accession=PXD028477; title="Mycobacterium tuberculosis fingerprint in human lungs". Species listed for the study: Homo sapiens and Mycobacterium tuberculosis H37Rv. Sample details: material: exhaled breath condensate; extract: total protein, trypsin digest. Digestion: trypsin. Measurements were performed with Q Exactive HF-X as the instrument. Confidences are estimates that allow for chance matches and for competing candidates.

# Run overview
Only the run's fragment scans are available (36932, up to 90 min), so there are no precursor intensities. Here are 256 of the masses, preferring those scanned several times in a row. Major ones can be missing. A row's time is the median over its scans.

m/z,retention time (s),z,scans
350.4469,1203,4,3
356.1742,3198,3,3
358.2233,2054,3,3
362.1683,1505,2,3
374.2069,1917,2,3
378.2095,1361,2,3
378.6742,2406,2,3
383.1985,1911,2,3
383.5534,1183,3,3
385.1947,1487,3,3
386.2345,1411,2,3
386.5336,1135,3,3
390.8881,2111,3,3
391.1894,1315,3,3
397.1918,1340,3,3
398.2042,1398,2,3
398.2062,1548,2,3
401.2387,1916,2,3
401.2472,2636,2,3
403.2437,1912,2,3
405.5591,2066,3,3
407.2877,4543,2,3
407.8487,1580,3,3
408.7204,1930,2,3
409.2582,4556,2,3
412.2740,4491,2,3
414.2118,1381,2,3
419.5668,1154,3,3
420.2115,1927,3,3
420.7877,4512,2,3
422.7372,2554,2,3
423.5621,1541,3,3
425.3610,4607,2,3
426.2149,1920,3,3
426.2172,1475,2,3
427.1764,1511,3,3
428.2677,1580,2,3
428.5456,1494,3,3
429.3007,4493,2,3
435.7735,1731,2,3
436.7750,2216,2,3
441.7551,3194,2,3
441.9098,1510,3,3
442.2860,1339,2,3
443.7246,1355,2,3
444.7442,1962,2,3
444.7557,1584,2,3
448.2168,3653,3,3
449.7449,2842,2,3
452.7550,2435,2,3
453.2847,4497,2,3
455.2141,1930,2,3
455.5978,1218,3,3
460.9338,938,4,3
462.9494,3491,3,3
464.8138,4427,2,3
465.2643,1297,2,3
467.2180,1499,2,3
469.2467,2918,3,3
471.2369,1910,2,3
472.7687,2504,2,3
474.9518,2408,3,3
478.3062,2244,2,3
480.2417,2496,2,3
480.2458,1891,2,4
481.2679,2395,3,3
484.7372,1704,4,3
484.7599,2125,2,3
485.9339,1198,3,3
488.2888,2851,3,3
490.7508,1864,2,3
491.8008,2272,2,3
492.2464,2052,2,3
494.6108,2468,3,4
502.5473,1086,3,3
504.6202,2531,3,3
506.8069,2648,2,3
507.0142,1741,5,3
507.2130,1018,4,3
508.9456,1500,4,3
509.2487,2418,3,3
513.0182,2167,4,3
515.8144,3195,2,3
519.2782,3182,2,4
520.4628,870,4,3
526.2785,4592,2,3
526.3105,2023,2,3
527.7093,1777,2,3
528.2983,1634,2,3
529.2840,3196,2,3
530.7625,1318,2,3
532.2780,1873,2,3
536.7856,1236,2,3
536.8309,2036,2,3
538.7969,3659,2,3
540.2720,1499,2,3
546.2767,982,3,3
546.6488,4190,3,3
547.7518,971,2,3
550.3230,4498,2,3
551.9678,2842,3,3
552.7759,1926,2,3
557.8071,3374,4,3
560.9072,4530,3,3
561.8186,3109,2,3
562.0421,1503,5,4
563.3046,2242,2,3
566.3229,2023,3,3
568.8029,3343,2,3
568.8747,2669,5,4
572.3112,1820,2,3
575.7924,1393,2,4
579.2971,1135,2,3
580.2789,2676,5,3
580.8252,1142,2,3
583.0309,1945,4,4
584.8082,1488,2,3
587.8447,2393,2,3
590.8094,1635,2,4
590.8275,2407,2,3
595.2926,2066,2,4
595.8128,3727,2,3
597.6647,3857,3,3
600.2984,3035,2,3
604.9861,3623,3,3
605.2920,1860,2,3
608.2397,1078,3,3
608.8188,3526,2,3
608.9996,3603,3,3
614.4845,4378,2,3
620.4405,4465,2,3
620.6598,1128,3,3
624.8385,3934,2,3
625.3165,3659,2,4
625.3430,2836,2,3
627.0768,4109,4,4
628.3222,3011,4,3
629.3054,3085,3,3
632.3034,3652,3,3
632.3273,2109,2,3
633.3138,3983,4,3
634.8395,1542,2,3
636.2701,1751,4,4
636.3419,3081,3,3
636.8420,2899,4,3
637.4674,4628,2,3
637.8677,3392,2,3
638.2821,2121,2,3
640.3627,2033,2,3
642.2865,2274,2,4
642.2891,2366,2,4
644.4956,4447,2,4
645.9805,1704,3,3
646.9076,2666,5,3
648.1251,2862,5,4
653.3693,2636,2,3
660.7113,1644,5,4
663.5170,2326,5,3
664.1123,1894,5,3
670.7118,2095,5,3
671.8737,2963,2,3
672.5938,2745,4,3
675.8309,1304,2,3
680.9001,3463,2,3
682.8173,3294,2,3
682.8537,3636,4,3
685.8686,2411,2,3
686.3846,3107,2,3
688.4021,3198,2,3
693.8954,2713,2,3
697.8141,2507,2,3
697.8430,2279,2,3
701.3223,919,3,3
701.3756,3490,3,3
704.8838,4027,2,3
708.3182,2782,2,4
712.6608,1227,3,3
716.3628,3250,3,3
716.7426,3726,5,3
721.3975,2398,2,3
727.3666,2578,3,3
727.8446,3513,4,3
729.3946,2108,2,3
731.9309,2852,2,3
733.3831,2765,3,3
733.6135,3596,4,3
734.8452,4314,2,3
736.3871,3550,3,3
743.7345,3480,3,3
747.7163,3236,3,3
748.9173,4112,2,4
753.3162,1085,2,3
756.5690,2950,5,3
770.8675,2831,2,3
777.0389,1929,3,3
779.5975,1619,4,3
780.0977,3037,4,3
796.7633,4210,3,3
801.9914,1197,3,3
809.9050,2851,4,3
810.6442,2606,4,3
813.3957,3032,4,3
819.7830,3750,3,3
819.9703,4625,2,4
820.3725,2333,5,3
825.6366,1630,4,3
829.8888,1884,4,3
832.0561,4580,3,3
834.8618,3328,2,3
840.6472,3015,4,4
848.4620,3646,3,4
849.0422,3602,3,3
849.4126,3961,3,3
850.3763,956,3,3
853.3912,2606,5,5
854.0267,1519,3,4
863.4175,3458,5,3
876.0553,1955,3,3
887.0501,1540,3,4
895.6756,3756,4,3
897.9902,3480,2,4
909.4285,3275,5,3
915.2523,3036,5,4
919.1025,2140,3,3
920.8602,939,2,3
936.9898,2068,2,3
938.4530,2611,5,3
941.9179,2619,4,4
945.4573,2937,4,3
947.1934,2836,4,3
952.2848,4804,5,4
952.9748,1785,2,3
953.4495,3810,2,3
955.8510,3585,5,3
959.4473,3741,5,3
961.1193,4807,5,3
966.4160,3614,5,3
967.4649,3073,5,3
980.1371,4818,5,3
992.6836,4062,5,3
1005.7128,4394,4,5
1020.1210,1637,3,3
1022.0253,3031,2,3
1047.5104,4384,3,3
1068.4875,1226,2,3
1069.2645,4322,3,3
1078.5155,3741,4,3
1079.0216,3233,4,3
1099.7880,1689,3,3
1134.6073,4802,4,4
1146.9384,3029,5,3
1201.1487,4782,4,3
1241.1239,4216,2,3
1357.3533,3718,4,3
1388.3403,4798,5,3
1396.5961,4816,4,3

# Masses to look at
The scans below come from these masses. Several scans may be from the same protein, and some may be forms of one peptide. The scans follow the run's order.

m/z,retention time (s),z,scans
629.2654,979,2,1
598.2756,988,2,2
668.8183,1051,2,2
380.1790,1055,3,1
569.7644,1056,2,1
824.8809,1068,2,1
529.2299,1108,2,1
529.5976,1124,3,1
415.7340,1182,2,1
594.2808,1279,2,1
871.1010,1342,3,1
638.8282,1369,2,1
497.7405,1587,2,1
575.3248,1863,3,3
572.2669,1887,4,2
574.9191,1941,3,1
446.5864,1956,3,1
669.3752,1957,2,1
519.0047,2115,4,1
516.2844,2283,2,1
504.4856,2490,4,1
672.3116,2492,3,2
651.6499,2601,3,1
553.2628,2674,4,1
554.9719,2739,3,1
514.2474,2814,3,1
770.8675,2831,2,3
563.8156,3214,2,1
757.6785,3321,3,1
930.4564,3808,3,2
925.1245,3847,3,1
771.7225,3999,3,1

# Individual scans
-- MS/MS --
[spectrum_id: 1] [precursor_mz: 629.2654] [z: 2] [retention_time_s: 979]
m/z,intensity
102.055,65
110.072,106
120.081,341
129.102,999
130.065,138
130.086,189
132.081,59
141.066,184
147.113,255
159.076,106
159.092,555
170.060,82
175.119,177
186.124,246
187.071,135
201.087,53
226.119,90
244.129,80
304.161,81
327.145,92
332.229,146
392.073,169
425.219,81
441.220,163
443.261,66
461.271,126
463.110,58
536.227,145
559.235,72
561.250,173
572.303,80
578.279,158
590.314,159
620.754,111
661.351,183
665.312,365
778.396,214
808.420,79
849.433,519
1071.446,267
Leading candidate: WC[Cysteinyl]ALSHHER (good)
Protein: Serotransferrin (TF, P02787)
Annotation: 175.119 is y1 | 304.161 is y2 | 441.220 is y3 | 578.279 is y4 | 665.312 is y5 | 778.396 is y6 | 849.433 is y7 | 425.219 is y7^2 | 1071.446 is y8 | 536.227 is y8^2 | 561.250 is y4-NH3 | 620.754 is prec-NH3^2 | 102.055 is immonium E | 110.072 is immonium H | 159.092 is immonium W

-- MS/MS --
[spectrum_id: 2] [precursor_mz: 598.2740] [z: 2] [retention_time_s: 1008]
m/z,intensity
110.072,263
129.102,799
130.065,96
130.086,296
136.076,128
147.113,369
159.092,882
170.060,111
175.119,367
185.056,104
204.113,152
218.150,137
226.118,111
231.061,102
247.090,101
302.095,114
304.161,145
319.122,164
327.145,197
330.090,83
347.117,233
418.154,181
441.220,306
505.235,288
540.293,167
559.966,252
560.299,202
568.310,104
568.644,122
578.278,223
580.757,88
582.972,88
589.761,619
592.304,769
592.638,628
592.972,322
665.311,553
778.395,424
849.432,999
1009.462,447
Relative to scan 1, this peptide measures about 61.98 Da lighter. Shared peaks include scan 1's y1, y2, y3, y4, y5, y6 and y7. Moved by the same mass, divided by the ion's charge: that scan's y8 to 1009.462, y8^2 to 505.235.
Leading candidate: WC[Carbamidomethyl]ALSHHER (firm)
Protein: Serotransferrin (TF, P02787)
Annotation: 175.119 is y1 | 304.161 is y2 | 441.220 is y3 | 578.278 is y4 | 665.311 is y5 | 778.395 is y6 | 849.432 is y7 | 1009.462 is y8 | 505.235 is y8^2 | 347.117 is b2 | 418.154 is b3 | 319.122 is a2 | 589.761 is prec-NH3^2 | 110.072 is immonium H | 159.092 is immonium W

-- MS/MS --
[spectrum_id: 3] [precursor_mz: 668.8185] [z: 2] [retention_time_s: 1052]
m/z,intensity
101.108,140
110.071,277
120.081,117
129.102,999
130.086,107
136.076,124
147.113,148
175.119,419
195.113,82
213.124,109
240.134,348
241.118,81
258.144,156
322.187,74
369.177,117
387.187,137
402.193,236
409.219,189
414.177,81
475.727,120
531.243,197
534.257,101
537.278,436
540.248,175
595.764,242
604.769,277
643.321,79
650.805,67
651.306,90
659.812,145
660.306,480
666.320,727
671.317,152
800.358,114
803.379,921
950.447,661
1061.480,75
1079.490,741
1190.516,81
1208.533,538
Leading candidate: KEEFHEQSFR (firm)
Protein: Factor VII-activating protease (HABP2, Q14520)
Annotation: 175.119 is y1 | 322.187 is y2 | 409.219 is y3 | 537.278 is y4 | 666.320 is y5 | 803.379 is y6 | 402.193 is y6^2 | 950.447 is y7 | 475.727 is y7^2 | 1079.490 is y8 | 540.248 is y8^2 | 1208.533 is y9 | 604.769 is y9^2 | 258.144 is b2 | 387.187 is b3 | 534.257 is b4 | 671.317 is b5 | 800.358 is b6 | 1061.480 is y8-H2O | 531.243 is y8-H2O^2 | 1190.516 is y9-H2O | 595.764 is y9-H2O^2 | 240.134 is b2-H2O | 241.118 is b2-NH3 | 369.177 is b3-H2O | 101.108 is a1 | 643.321 is a5 | 659.812 is prec-H2O^2 | 660.306 is prec-NH3^2 | 414.177 is internal EFH | 110.071 is immonium H | 120.081 is immonium F

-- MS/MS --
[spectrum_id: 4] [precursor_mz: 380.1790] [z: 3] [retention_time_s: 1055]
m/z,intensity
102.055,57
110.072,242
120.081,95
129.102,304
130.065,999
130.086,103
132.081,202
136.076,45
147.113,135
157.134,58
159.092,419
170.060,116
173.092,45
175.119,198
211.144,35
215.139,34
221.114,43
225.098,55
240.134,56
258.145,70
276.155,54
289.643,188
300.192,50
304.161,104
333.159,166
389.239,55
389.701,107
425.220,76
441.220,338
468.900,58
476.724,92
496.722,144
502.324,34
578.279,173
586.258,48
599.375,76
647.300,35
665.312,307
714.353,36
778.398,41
Relative to scan 2, this peptide measures about 57.02 Da lighter. Recurring here: scan 2's y1, y2, y3, y4, y5 and y6. Shifted by that mass, divided by the ion's charge: that scan's y8^2 to 476.724.
Leading candidate: WCALSHHER (firm)
Protein: Serotransferrin (TF, P02787)
Annotation: 175.119 is y1 | 304.161 is y2 | 441.220 is y3 | 221.114 is y3^2 | 578.279 is y4 | 289.643 is y4^2 | 665.312 is y5 | 333.159 is y5^2 | 778.398 is y6 | 389.701 is y6^2 | 425.220 is y7^2 | 476.724 is y8^2 | 647.300 is y5-H2O | 225.098 is internal SH | 102.055 is immonium E | 110.072 is immonium H | 159.092 is immonium W

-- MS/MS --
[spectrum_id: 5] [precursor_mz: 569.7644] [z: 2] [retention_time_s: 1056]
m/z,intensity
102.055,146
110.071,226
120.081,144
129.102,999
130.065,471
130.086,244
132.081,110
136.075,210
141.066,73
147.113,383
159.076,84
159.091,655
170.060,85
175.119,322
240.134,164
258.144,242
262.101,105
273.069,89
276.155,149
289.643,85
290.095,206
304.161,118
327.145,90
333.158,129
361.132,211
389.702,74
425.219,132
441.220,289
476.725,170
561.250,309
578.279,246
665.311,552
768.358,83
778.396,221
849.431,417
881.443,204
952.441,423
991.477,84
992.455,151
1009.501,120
The same neutral mass as scan 4, at another charge and at about the same time. Recurring here: scan 4's y4, y4^2, y5, y5^2, y6, y6^2, y7^2 and y8^2.
Leading candidate: WCALSHHER (firm)
Protein: Serotransferrin (TF, P02787)
Annotation: 175.119 is y1 | 304.161 is y2 | 441.220 is y3 | 578.279 is y4 | 289.643 is y4^2 | 665.311 is y5 | 333.158 is y5^2 | 778.396 is y6 | 389.702 is y6^2 | 849.431 is y7 | 425.219 is y7^2 | 952.441 is y8 | 476.725 is y8^2 | 290.095 is b2 | 361.132 is b3 | 561.250 is b5 | 262.101 is a2 | 102.055 is immonium E | 110.071 is immonium H | 159.091 is immonium W

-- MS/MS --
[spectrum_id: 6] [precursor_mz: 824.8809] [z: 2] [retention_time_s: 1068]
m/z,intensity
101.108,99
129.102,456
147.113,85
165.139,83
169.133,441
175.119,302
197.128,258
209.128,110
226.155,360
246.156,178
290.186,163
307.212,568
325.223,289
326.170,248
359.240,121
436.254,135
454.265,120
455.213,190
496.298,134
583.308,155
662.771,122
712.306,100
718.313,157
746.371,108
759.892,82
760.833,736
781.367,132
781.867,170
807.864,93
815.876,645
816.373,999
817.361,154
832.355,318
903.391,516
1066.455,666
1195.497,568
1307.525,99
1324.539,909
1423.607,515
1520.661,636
Leading candidate: KPVEEYANC[Cysteinyl]HLAR (good)
Protein: Serotransferrin (TF, P02787)
Annotation: 175.119 is y1 | 246.156 is y2 | 359.240 is y3 | 496.298 is y4 | 718.313 is y5 | 832.355 is y6 | 903.391 is y7 | 1066.455 is y8 | 1195.497 is y9 | 1324.539 is y10 | 662.771 is y10^2 | 1423.607 is y11 | 712.306 is y11^2 | 1520.661 is y12 | 760.833 is y12^2 | 226.155 is b2 | 325.223 is b3 | 454.265 is b4 | 583.308 is b5 | 746.371 is b6 | 209.128 is b2-NH3 | 307.212 is b3-H2O | 436.254 is b4-H2O | 101.108 is a1 | 815.876 is prec-H2O^2 | 816.373 is prec-NH3^2 | 169.133 is internal PV-CO | 197.128 is internal PV | 326.170 is internal PVE | 455.213 is internal PVEE

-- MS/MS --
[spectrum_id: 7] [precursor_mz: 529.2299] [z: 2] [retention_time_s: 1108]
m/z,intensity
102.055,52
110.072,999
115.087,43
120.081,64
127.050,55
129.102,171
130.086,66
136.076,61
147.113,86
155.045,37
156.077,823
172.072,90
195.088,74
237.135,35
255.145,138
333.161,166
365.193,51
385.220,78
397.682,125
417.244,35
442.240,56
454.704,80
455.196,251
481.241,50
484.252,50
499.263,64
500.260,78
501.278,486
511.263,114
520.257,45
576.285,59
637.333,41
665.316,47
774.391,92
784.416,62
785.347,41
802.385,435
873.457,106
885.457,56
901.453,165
Leading candidate: HGGLYHENM (tentative)
Protein: Complement factor H (CFH, P08603), if the peptide is right
Annotation: 195.088 is b2 | 365.193 is b4 | 665.316 is b6 | 333.161 is b6^2 | 397.682 is b7^2 | 454.704 is b8^2 | 102.055 is immonium E | 110.072 is immonium H | 136.076 is immonium Y

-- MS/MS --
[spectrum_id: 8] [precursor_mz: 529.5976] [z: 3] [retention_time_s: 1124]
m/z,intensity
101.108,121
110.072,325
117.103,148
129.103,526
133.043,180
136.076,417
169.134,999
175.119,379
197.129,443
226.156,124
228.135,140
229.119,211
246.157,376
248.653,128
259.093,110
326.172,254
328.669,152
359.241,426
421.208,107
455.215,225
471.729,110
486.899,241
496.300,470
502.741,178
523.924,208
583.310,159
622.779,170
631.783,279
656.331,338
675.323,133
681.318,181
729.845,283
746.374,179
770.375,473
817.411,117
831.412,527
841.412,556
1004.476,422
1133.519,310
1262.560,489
Compared with scan 6, this peptide measures about 61.98 Da lighter. Shared peaks include that scan's b2, b5, b6, y1, y2, y3 and y4. Moved by the same mass: that scan's y5 to 656.331, y6 to 770.375, y7 to 841.412, y8 to 1004.476, y9 to 1133.519.
Leading candidate: KPVEEYANC[Carbamidomethyl]HLAR (firm)
Protein: Serotransferrin (TF, P02787)
Annotation: 175.119 is y1 | 246.157 is y2 | 359.241 is y3 | 496.300 is y4 | 248.653 is y4^2 | 656.331 is y5 | 328.669 is y5^2 | 770.375 is y6 | 841.412 is y7 | 421.208 is y7^2 | 1004.476 is y8 | 502.741 is y8^2 | 1133.519 is y9 | 1262.560 is y10 | 631.783 is y10^2 | 681.318 is y11^2 | 729.845 is y12^2 | 486.899 is y12^3 | 226.156 is b2 | 583.310 is b5 | 746.374 is b6 | 817.411 is b7 | 622.779 is y10-H2O^2 | 101.108 is a1 | 523.924 is prec-NH3^3 | 169.134 is internal PV-CO | 197.129 is internal PV | 229.119 is internal VE | 259.093 is internal EE | 326.172 is internal PVE | 455.215 is internal PVEE | 110.072 is immonium H | 133.043 is immonium C(cam) | 136.076 is immonium Y

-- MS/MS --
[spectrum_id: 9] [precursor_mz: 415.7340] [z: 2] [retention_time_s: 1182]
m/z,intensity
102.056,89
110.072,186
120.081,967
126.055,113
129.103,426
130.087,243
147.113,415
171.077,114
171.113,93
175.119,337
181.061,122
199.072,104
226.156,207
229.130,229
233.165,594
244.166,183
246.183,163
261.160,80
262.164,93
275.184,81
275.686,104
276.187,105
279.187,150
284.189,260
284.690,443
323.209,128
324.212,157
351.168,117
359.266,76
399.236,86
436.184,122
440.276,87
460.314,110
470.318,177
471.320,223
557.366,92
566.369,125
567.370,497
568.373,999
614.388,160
Leading candidate: ESGPTLVK (firm)
Protein: Immunoglobulin heavy variable 2-5 (IGHV2-5, P01817)
Annotation: 147.113 is y1 | 246.183 is y2 | 359.266 is y3 | 460.314 is y4 | 557.366 is y5 | 279.187 is y5^2 | 614.388 is y6 | 129.103 is y1-H2O | 130.087 is y1-NH3 | 199.072 is b2-H2O | 102.056 is a1

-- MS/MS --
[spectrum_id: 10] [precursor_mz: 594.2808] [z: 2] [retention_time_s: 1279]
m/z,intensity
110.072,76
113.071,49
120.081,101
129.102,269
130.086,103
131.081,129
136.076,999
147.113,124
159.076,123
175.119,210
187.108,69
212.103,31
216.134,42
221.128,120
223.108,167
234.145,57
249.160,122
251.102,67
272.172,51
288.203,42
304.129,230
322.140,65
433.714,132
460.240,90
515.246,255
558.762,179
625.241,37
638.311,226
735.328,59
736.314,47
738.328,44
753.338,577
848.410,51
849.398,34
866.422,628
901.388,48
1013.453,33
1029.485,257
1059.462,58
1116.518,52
Leading candidate: no confident match

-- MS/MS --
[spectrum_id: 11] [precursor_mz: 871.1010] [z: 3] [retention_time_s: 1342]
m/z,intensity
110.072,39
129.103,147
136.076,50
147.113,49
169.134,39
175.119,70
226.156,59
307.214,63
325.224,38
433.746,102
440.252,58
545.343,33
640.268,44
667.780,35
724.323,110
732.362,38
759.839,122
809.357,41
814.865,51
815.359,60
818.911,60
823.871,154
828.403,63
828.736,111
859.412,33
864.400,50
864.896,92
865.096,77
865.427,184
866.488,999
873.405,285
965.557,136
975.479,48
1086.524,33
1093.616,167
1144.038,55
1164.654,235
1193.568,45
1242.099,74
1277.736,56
Leading candidate: KPVDEYKDC[Cysteinyl]HLAQVPSHTVVAR (good)
Protein: Serotransferrin (TF, P02787)
Annotation: 175.119 is y1 | 545.343 is y5 | 866.488 is y8 | 433.746 is y8^2 | 965.557 is y9 | 1093.616 is y10 | 1164.654 is y11 | 1277.736 is y12 | 818.911 is y14^2 | 1086.524 is y18^2 | 1144.038 is y19^2 | 1193.568 is y20^2 | 1242.099 is y21^2 | 828.403 is y21^3 | 226.156 is b2 | 325.224 is b3 | 440.252 is b4 | 732.362 is b6 | 975.479 is b8 | 667.780 is b10^2 | 724.323 is b11^2 | 759.839 is b12^2 | 823.871 is b13^2 | 873.405 is b14^2 | 307.214 is b3-H2O | 814.865 is b13-H2O^2 | 815.359 is b13-NH3^2 | 864.400 is b14-H2O^2 | 864.896 is b14-NH3^2 | 865.096 is prec-H2O^3 | 865.427 is prec-NH3^3 | 110.072 is immonium H | 136.076 is immonium Y | 828.736 is y21^3+i

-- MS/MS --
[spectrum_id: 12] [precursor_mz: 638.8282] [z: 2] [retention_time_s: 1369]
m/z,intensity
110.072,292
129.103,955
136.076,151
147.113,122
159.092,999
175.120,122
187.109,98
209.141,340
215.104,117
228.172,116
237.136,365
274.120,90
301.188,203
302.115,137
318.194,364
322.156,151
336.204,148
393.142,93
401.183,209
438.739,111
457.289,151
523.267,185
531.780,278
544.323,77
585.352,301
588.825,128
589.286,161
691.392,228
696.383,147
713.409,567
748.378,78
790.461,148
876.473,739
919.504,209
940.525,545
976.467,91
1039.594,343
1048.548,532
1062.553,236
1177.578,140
Leading candidate: VDWYQQRPGK (firm)
Protein: Immunoglobulin lambda variable 9-49 (IGLV9-49, A0A0B4J1Y8)
Annotation: 147.113 is y1 | 301.188 is y3 | 457.289 is y4 | 585.352 is y5 | 713.409 is y6 | 876.473 is y7 | 438.739 is y7^2 | 1062.553 is y8 | 531.780 is y8^2 | 1177.578 is y9 | 215.104 is b2 | 401.183 is b3 | 976.467 is b7 | 129.103 is y1-H2O | 696.383 is y6-NH3 | 523.267 is y8-NH3^2 | 187.109 is a2 | 274.120 is internal DW-CO | 302.115 is internal DW | 136.076 is immonium Y | 159.092 is immonium W

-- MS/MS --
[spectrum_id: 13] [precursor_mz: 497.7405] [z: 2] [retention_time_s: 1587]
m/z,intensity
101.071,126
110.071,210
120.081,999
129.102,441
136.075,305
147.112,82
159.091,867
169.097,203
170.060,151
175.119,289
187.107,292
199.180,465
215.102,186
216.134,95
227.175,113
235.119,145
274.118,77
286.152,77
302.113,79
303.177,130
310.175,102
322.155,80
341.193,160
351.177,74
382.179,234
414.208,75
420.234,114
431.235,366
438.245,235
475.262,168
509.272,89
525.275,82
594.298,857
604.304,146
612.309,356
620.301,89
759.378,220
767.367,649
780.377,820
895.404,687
Against scan 12, the neutral mass is about 282.18 Da lighter. Recurring here: scan 12's b2. Shifted by that mass: that scan's y4 to 175.119 (y1 here), y5 to 303.177 (y2 here), y6 to 431.235 (y3 here), y7 to 594.298 (y4 here), y8 to 780.377 (y5 here).
Leading candidate: VDWYQQR (firm)
Protein: Immunoglobulin lambda variable 9-49 (IGLV9-49, A0A0B4J1Y8)
Annotation: 175.119 is y1 | 303.177 is y2 | 431.235 is y3 | 594.298 is y4 | 780.377 is y5 | 895.404 is y6 | 215.102 is b2 | 286.152 is y2-NH3 | 414.208 is y3-NH3 | 382.179 is y5-NH3^2 | 187.107 is a2 | 274.118 is internal DW-CO | 302.113 is internal DW | 101.071 is immonium Q | 136.075 is immonium Y | 159.091 is immonium W

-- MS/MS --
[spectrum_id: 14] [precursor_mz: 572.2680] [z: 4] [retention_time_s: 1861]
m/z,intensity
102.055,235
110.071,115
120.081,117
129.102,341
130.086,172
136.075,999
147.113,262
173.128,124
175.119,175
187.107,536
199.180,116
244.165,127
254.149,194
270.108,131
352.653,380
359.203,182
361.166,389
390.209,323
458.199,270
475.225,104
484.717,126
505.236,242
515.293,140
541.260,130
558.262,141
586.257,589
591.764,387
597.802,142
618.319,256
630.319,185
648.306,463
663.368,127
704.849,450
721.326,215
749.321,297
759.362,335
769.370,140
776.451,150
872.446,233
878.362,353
Leading candidate: not identified

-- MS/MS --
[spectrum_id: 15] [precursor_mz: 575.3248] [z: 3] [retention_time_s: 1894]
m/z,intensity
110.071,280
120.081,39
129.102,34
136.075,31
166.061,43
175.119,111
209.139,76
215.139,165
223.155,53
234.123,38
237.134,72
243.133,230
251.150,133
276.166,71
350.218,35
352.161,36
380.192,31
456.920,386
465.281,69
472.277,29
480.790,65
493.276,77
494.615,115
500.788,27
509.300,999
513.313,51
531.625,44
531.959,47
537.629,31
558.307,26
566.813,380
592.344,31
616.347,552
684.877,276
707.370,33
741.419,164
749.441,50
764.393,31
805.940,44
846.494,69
Leading candidate: LELHVDGPPPRPQLR (firm)
Protein: Alpha-1B-glycoprotein (A1BG, P04217)
Annotation: 175.119 is y1 | 513.313 is y4 | 480.790 is y8^2 | 509.300 is y9^2 | 566.813 is y10^2 | 616.347 is y11^2 | 684.877 is y12^2 | 456.920 is y12^3 | 741.419 is y13^2 | 494.615 is y13^3 | 805.940 is y14^2 | 537.629 is y14^3 | 243.133 is b2 | 493.276 is b4 | 592.344 is b5 | 707.370 is b6 | 764.393 is b7 | 749.441 is y6-NH3 | 846.494 is y7-NH3 | 472.277 is y8-NH3^2 | 500.788 is y9-NH3^2 | 215.139 is a2 | 465.281 is a4 | 209.139 is internal HV-CO | 223.155 is internal LH-CO | 237.134 is internal HV | 251.150 is internal LH | 350.218 is internal LHV | 352.161 is internal HVD | 380.192 is internal ELH | 110.071 is immonium H

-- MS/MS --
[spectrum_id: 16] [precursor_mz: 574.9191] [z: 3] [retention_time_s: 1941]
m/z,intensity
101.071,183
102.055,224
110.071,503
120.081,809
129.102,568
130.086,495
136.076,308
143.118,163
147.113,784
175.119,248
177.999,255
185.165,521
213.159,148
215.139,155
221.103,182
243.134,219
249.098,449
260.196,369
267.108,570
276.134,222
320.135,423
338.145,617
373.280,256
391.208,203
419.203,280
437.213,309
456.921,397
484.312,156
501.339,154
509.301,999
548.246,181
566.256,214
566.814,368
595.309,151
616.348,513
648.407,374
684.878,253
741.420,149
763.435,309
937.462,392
Leading candidate: EHAVEGDC[Cysteinyl]DFQLLK (good)
Protein: Alpha-2-HS-glycoprotein (AHSG, P02765)
Annotation: 147.113 is y1 | 260.196 is y2 | 373.280 is y3 | 501.339 is y4 | 648.407 is y5 | 763.435 is y6 | 267.108 is b2 | 338.145 is b3 | 437.213 is b4 | 566.256 is b5 | 129.102 is y1-H2O | 130.086 is y1-NH3 | 484.312 is y4-NH3 | 249.098 is b2-H2O | 320.135 is b3-H2O | 419.203 is b4-H2O | 548.246 is b5-H2O | 102.055 is a1 | 276.134 is internal FQ | 101.071 is immonium Q | 110.071 is immonium H | 120.081 is immonium F

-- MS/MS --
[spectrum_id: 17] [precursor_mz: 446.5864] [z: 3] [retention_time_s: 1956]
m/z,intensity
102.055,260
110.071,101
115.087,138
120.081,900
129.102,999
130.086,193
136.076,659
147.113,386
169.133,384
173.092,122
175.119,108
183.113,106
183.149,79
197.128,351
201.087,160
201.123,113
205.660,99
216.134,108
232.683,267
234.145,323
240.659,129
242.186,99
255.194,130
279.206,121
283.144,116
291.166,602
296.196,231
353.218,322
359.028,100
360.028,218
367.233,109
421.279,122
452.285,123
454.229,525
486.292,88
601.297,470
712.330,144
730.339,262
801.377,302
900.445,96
Leading candidate: LKPVVAEFYGSK (firm)
Protein: Serotransferrin (TF, P02787)
Annotation: 147.113 is y1 | 234.145 is y2 | 291.166 is y3 | 454.229 is y4 | 601.297 is y5 | 730.339 is y6 | 801.377 is y7 | 900.445 is y8 | 242.186 is b2 | 129.102 is y1-H2O | 130.086 is y1-NH3 | 216.134 is y2-H2O | 712.330 is y6-H2O | 421.279 is b4-NH3 | 296.196 is b6-NH3^2 | 169.133 is internal PV-CO | 173.092 is internal AE-CO | 197.128 is internal PV | 201.087 is internal AE | 367.233 is internal PVVA | 102.055 is immonium E | 120.081 is immonium F | 136.076 is immonium Y

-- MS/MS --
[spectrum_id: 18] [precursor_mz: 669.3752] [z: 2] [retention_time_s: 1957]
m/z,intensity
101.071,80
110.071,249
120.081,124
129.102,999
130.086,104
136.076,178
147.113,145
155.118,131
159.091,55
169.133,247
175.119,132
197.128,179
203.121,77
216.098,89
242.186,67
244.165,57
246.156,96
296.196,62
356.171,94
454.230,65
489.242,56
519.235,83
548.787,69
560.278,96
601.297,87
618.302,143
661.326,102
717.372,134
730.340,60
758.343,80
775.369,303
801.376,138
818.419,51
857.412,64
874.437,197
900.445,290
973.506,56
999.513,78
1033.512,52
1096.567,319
The same neutral mass as scan 17, at another charge and at about the same time. Shared peaks include that scan's b2, y1, y4, y5, y6, y7 and y8.
Leading candidate: LKPVVAEFYGSK (firm)
Protein: Serotransferrin (TF, P02787)
Annotation: 147.113 is y1 | 454.230 is y4 | 601.297 is y5 | 730.340 is y6 | 801.376 is y7 | 900.445 is y8 | 999.513 is y9 | 1096.567 is y10 | 548.787 is y10^2 | 242.186 is b2 | 129.102 is y1-H2O | 130.086 is y1-NH3 | 296.196 is b6-NH3^2 | 120.081 is immonium F | 136.076 is immonium Y

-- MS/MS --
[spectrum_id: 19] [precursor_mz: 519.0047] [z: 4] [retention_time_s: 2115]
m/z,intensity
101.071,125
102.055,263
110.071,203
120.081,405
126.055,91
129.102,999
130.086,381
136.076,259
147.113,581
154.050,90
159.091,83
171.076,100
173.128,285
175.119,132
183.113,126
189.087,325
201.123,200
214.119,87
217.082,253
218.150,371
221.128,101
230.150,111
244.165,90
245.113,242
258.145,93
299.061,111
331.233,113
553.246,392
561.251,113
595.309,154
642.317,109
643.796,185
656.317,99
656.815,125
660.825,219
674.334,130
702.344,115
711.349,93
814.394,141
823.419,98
Leading candidate: SETKDLLFRDDTVC[Cysteinyl]LAK (good)
Protein: Serotransferrin (TF, P02787)
Annotation: 147.113 is y1 | 218.150 is y2 | 331.233 is y3 | 553.246 is y4 | 643.796 is y10^2 | 814.394 is y13^2 | 217.082 is b2 | 561.251 is b5 | 674.334 is b6 | 660.825 is b11^2 | 711.349 is b12^2 | 129.102 is y1-H2O | 130.086 is y1-NH3 | 201.123 is y2-NH3 | 702.344 is b12-H2O^2 | 189.087 is a2 | 230.150 is internal TK | 102.055 is immonium E | 120.081 is immonium F

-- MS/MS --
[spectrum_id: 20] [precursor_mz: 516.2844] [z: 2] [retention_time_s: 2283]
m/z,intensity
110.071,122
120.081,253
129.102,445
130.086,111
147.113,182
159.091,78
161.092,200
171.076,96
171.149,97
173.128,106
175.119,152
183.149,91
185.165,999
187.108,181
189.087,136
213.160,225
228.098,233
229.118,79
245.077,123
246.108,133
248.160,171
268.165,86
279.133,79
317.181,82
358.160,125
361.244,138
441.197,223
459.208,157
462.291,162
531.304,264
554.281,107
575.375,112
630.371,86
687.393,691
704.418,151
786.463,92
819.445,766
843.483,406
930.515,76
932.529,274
Leading candidate: TSGVGVGWIR (firm)
Protein: Immunoglobulin heavy variable 2-5 (IGHV2-5, P01817)
Annotation: 175.119 is y1 | 531.304 is y4 | 630.371 is y5 | 687.393 is y6 | 786.463 is y7 | 843.483 is y8 | 930.515 is y9 | 189.087 is b2 | 246.108 is b3 | 171.076 is b2-H2O | 228.098 is b3-H2O | 161.092 is a2 | 159.091 is immonium W

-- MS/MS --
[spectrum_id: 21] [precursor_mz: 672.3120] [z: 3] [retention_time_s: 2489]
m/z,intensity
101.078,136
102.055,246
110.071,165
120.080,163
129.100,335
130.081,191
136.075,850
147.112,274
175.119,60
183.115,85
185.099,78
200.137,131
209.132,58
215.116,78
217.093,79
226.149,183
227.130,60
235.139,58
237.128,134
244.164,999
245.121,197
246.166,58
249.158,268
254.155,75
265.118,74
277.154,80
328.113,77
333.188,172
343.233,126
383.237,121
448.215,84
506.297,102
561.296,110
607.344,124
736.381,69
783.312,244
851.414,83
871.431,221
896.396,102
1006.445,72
Leading candidate: NLNEKDYELLC[Cysteinyl]LDGTR (tentative)
Protein: Serotransferrin (TF, P02787), if the peptide is right
Annotation: 175.119 is y1 | 333.188 is y3 | 448.215 is y4 | 561.296 is y5 | 783.312 is y6 | 896.396 is y7 | 1006.445 is b8 | 200.137 is a2 | 102.055 is immonium E | 136.075 is immonium Y

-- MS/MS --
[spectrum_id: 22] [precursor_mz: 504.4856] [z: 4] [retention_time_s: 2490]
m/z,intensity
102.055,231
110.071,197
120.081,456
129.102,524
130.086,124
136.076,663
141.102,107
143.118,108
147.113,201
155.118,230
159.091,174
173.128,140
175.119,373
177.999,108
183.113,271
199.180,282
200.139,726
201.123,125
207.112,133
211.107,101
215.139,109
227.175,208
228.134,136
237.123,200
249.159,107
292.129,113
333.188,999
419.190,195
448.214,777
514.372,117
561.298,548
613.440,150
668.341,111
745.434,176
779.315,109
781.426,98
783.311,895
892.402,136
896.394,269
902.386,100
Leading candidate: NLNEKDYELLC[Cysteinyl]LDGTR (tentative)
Protein: Serotransferrin (TF, P02787), if the peptide is right
Annotation: 175.119 is y1 | 333.188 is y3 | 448.214 is y4 | 561.298 is y5 | 783.311 is y6 | 896.394 is y7 | 419.190 is y13^4 | 228.134 is b2 | 211.107 is b2-NH3 | 200.139 is a2 | 199.180 is internal LL-CO | 227.175 is internal LL | 102.055 is immonium E | 136.076 is immonium Y

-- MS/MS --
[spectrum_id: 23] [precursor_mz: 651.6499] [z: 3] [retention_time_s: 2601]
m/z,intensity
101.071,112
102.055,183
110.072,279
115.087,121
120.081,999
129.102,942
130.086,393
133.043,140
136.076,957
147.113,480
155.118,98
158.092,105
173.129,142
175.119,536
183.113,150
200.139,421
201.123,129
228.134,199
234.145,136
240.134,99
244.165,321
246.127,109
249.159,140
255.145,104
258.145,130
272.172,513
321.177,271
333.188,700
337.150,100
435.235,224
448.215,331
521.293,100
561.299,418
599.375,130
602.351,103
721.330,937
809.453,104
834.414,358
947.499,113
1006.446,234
Leading candidate: NLNEKDYELLC[Carbamidomethyl]LDGTR (firm)
Protein: Serotransferrin (TF, P02787)
Annotation: 175.119 is y1 | 333.188 is y3 | 448.215 is y4 | 561.299 is y5 | 721.330 is y6 | 834.414 is y7 | 947.499 is y8 | 228.134 is b2 | 1006.446 is b8 | 158.092 is y1-NH3 | 200.139 is a2 | 240.134 is internal EK-H2O | 258.145 is internal EK | 102.055 is immonium E | 133.043 is immonium C(cam) | 136.076 is immonium Y

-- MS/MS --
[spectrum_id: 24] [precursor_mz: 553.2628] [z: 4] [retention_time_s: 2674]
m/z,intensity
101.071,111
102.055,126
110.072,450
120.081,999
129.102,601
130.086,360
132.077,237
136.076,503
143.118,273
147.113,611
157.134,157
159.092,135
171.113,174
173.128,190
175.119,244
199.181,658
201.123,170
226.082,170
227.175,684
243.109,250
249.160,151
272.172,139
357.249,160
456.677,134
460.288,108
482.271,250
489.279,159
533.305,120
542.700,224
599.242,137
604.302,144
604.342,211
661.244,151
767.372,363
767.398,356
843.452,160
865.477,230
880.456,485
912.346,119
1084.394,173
Leading candidate: IFFHLNAVALGDGGHYTC[Cysteinyl]R (tentative)
Protein: Alpha-1B-glycoprotein (A1BG, P04217), if the peptide is right
Annotation: 175.119 is y1 | 661.244 is y4 | 912.346 is y7 | 456.677 is y7^2 | 1084.394 is y9 | 542.700 is y9^2 | 599.242 is y10^2 | 843.452 is b7 | 110.072 is immonium H | 120.081 is immonium F | 136.076 is immonium Y

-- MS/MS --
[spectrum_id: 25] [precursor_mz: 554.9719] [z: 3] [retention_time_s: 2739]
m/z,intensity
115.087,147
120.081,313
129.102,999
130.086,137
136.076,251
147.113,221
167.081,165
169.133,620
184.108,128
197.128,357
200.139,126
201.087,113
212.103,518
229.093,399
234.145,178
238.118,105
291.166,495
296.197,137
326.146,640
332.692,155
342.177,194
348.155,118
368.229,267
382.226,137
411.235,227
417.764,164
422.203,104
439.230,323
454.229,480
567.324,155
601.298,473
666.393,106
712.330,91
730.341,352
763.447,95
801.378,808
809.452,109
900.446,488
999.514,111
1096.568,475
Against scan 17, the neutral mass is about 325.16 Da heavier. Recurring here: that scan's y1, y2, y3, y4, y5, y6, y7 and y8.
Leading candidate: PNNLKPVVAEFYGSK (good)
Protein: Serotransferrin (TF, P02787)
Annotation: 147.113 is y1 | 234.145 is y2 | 291.166 is y3 | 454.229 is y4 | 601.298 is y5 | 730.341 is y6 | 801.378 is y7 | 900.446 is y8 | 999.514 is y9 | 1096.568 is y10 | 212.103 is b2 | 326.146 is b3 | 439.230 is b4 | 567.324 is b5 | 332.692 is b6^2 | 763.447 is b7 | 382.226 is b7^2 | 129.102 is y1-H2O | 130.086 is y1-NH3 | 712.330 is y6-H2O | 422.203 is b4-NH3 | 184.108 is a2 | 411.235 is a4 | 169.133 is internal PV-CO | 197.128 is internal PV | 201.087 is internal AE | 229.093 is internal NN | 296.197 is internal PVV | 342.177 is internal NNL | 348.155 is internal AEF | 120.081 is immonium F | 136.076 is immonium Y

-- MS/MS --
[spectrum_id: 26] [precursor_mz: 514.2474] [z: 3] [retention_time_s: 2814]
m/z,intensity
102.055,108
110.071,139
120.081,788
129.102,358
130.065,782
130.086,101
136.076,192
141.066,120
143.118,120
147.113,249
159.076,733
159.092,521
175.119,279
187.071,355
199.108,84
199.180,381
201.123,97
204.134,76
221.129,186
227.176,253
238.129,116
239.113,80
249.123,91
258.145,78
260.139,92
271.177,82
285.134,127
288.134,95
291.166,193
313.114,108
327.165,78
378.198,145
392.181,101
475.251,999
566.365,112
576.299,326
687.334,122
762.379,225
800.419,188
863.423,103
Leading candidate: DASGVTFTWTPSSGK (firm)
Protein: Immunoglobulin heavy constant alpha 1 (IGHA1, P01876)
Annotation: 147.113 is y1 | 204.134 is y2 | 291.166 is y3 | 378.198 is y4 | 475.251 is y5 | 238.129 is y5^2 | 576.299 is y6 | 762.379 is y7 | 863.423 is y8 | 187.071 is b2 | 129.102 is y1-H2O | 130.086 is y1-NH3 | 313.114 is b4-H2O | 159.076 is a2 | 199.108 is internal TP | 201.123 is internal VT | 221.129 is internal TF-CO | 249.123 is internal TF | 258.145 is internal GVT | 260.139 is internal TW-CO | 288.134 is internal TW | 120.081 is immonium F | 159.092 is immonium W

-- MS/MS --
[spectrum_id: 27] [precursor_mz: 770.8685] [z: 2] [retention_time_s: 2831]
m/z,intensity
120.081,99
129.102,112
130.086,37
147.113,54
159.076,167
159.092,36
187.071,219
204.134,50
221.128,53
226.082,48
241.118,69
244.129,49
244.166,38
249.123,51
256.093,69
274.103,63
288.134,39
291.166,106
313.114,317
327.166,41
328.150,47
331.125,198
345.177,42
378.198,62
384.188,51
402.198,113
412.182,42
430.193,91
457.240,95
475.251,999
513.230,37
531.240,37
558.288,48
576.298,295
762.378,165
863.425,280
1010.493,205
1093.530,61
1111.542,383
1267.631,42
Same neutral mass as scan 26, at another charge and at about the same time. Shared peaks include scan 26's y1, y2, y3, y4, y5, y6, y7 and y8.
Leading candidate: DASGVTFTWTPSSGK (firm)
Protein: Immunoglobulin heavy constant alpha 1 (IGHA1, P01876)
Annotation: 147.113 is y1 | 204.134 is y2 | 291.166 is y3 | 378.198 is y4 | 475.251 is y5 | 576.298 is y6 | 762.378 is y7 | 863.425 is y8 | 1010.493 is y9 | 1111.542 is y10 | 1267.631 is y12 | 187.071 is b2 | 274.103 is b3 | 331.125 is b4 | 430.193 is b5 | 531.240 is b6 | 129.102 is y1-H2O | 130.086 is y1-NH3 | 457.240 is y5-H2O | 558.288 is y6-H2O | 1093.530 is y10-H2O | 256.093 is b3-H2O | 313.114 is b4-H2O | 412.182 is b5-H2O | 513.230 is b6-H2O | 159.076 is a2 | 402.198 is a5 | 221.128 is internal TF-CO | 244.129 is internal SGV | 249.123 is internal TF | 288.134 is internal TW | 345.177 is internal SGVT | 120.081 is immonium F | 159.092 is immonium W

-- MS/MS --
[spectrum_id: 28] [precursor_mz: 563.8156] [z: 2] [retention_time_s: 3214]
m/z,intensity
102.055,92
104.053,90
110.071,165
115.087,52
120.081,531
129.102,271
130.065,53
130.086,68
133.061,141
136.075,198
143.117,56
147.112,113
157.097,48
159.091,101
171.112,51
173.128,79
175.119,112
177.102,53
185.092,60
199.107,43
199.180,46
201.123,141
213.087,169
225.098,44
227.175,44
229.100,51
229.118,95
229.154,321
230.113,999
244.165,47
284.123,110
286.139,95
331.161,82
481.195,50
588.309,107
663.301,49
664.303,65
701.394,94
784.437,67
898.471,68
Leading candidate: KGEWVALNPL (tentative)
Protein: Complement factor H (CFH, P08603), if the peptide is right
Annotation: 229.154 is y2 | 784.437 is b7 | 898.471 is b8 | 102.055 is immonium E | 159.091 is immonium W

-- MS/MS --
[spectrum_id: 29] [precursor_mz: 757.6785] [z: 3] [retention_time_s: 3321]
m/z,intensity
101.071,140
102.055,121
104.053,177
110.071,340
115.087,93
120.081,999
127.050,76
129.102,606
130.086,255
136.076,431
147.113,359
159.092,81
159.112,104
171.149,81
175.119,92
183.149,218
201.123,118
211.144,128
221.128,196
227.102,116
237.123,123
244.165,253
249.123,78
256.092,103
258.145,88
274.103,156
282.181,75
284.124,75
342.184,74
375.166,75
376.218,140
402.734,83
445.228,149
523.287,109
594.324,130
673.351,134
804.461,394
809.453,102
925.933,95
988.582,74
Leading candidate: GDTFSC[Cysteinyl]MVGHEALPLAFTQK (speculative)
Protein: Immunoglobulin heavy constant alpha 1 (IGHA1, P01876), if the peptide is right
Annotation: 147.113 is y1 | 376.218 is y3 | 523.287 is y4 | 594.324 is y5 | 804.461 is y7 | 402.734 is y7^2 | 988.582 is y9 | 925.933 is y16^2 | 274.103 is b3 | 129.102 is y1-H2O | 130.086 is y1-NH3 | 258.145 is y2-NH3 | 256.092 is b3-H2O | 183.149 is internal LP-CO | 211.144 is internal LP | 221.128 is internal TF-CO | 249.123 is internal TF | 282.181 is internal ALP | 101.071 is immonium Q | 102.055 is immonium E | 104.053 is immonium M | 110.071 is immonium H | 120.081 is immonium F

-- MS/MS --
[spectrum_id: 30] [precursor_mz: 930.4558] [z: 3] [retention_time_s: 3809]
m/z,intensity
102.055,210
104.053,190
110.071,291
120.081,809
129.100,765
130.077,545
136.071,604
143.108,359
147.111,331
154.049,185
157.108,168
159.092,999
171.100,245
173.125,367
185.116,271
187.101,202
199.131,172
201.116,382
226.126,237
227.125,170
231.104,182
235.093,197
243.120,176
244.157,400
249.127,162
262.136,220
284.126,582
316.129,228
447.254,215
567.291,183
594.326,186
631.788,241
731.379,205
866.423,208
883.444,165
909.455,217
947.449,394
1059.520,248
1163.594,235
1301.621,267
Leading candidate: SM[Oxidation]GGKEDLIWELLNQAQEHFGKDK (good)
Protein: Serotransferrin (TF, P02787)
Annotation: 147.111 is y1 | 262.136 is y2 | 447.254 is y4 | 594.326 is y5 | 731.379 is y6 | 1059.520 is y9 | 1301.621 is y11 | 947.449 is b9 | 631.788 is b11^2 | 129.100 is y1-H2O | 883.444 is b9-CH4SO | 102.055 is immonium E | 104.053 is immonium M | 110.071 is immonium H | 120.081 is immonium F | 159.092 is immonium W

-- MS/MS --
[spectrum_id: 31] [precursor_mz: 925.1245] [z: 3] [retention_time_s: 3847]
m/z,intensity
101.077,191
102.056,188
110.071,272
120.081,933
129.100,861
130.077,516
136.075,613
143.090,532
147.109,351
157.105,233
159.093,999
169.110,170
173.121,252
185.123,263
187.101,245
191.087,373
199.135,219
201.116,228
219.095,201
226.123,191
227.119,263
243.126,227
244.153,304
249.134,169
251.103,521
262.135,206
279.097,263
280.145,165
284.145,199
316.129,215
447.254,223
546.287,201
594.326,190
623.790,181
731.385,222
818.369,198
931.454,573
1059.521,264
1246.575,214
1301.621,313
Compared with scan 30, the neutral mass is about 15.99 Da lighter. The peaks in common include scan 30's y4, y5, y6, y9 and y11. Shifted by that mass, divided by the ion's charge: that scan's b9 to 931.454, b11^2 to 623.790.
Leading candidate: SMGGKEDLIWELLNQAQEHFGKDK (good)
Protein: Serotransferrin (TF, P02787)
Annotation: 447.254 is y4 | 594.326 is y5 | 731.385 is y6 | 1059.521 is y9 | 1301.621 is y11 | 818.369 is b8 | 931.454 is b9 | 1246.575 is b11 | 623.790 is b11^2 | 191.087 is a2 | 102.056 is immonium E | 110.071 is immonium H | 120.081 is immonium F | 159.093 is immonium W

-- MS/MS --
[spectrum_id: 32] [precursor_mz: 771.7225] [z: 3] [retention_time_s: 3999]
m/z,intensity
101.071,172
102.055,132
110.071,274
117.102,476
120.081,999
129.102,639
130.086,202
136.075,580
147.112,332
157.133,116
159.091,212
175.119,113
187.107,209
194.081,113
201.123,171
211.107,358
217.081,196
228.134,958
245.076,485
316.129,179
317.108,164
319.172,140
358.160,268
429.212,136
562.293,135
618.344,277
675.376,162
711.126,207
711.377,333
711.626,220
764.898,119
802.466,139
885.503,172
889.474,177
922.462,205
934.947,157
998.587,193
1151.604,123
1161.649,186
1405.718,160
Leading candidate: EDLIWELLNQAQEHFGKDK (tentative)
Protein: Serotransferrin (TF, P02787), if the peptide is right
Annotation: 147.112 is y1 | 245.076 is b2 | 358.160 is b3 | 129.102 is y1-H2O | 130.086 is y1-NH3 | 187.107 is y3-NH3^2 | 102.055 is a1 | 217.081 is a2 | 429.212 is internal IWE | 101.071 is immonium Q | 110.071 is immonium H | 120.081 is immonium F | 159.091 is immonium W

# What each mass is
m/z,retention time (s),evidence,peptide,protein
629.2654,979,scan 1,WC[Cysteinyl]ALSHHER,TF
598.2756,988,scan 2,WC[Carbamidomethyl]ALSHHER,TF
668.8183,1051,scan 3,KEEFHEQSFR,HABP2
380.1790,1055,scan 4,WCALSHHER,TF
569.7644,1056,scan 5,WCALSHHER,TF
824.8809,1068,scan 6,KPVEEYANC[Cysteinyl]HLAR,TF
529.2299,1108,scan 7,HGGLYHENM (uncertain),"CFH, if the peptide is right"
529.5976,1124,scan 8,KPVEEYANC[Carbamidomethyl]HLAR,TF
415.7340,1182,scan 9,ESGPTLVK,IGHV2-5
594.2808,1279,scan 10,no label,-
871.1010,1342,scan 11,KPVDEYKDC[Cysteinyl]HLAQVPSHTVVAR,TF
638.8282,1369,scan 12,VDWYQQRPGK,IGLV9-49
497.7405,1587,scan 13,VDWYQQR,IGLV9-49
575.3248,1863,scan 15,LELHVDGPPPRPQLR,A1BG
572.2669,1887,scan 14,no label,-
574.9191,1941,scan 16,EHAVEGDC[Cysteinyl]DFQLLK,AHSG
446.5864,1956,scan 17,LKPVVAEFYGSK,TF
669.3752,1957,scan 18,LKPVVAEFYGSK,TF
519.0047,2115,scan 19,SETKDLLFRDDTVC[Cysteinyl]LAK,TF
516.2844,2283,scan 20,TSGVGVGWIR,IGHV2-5
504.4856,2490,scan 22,NLNEKDYELLC[Cysteinyl]LDGTR (only a guess),"TF, if the peptide is right"
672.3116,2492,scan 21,NLNEKDYELLC[Cysteinyl]LDGTR (only a guess),"TF, if the peptide is right"
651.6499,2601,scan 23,NLNEKDYELLC[Carbamidomethyl]LDGTR,TF
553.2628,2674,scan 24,IFFHLNAVALGDGGHYTC[Cysteinyl]R (only a guess),"A1BG, if the peptide is right"
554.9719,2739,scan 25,PNNLKPVVAEFYGSK,TF
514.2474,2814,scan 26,DASGVTFTWTPSSGK,IGHA1
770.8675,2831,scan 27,DASGVTFTWTPSSGK,IGHA1
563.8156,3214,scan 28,KGEWVALNPL (only a guess),"CFH, if the peptide is right"
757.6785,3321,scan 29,GDTFSC[Cysteinyl]MVGHEALPLAFTQK (only a guess),"IGHA1, if the peptide is right"
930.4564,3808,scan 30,SM[Oxidation]GGKEDLIWELLNQAQEHFGKDK,TF
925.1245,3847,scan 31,SMGGKEDLIWELLNQAQEHFGKDK,TF
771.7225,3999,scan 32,EDLIWELLNQAQEHFGKDK (uncertain),"TF, if the peptide is right"

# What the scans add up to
- Scans 1, 2, 4, 5, 6, 8, 11, 17, 18, 19, 23, 25, 30 and 31: 8 peptides of Serotransferrin (TF, P02787). These scans cover residues 93-107, 252-297, 363-371, 572-600 and 643-659 of its 698 residues. Scans 21, 22 and 32 may belong here too.
- Scans 9 and 20: 2 peptides of Immunoglobulin heavy variable 2-5 (IGHV2-5, P01817). These scans cover residues 25-32 and 50-59 of its 119 residues.
- Scans 12 and 13: 2 peptides of Immunoglobulin lambda variable 9-49 (IGLV9-49, A0A0B4J1Y8). These scans cover residues 52-61 of its 123 residues.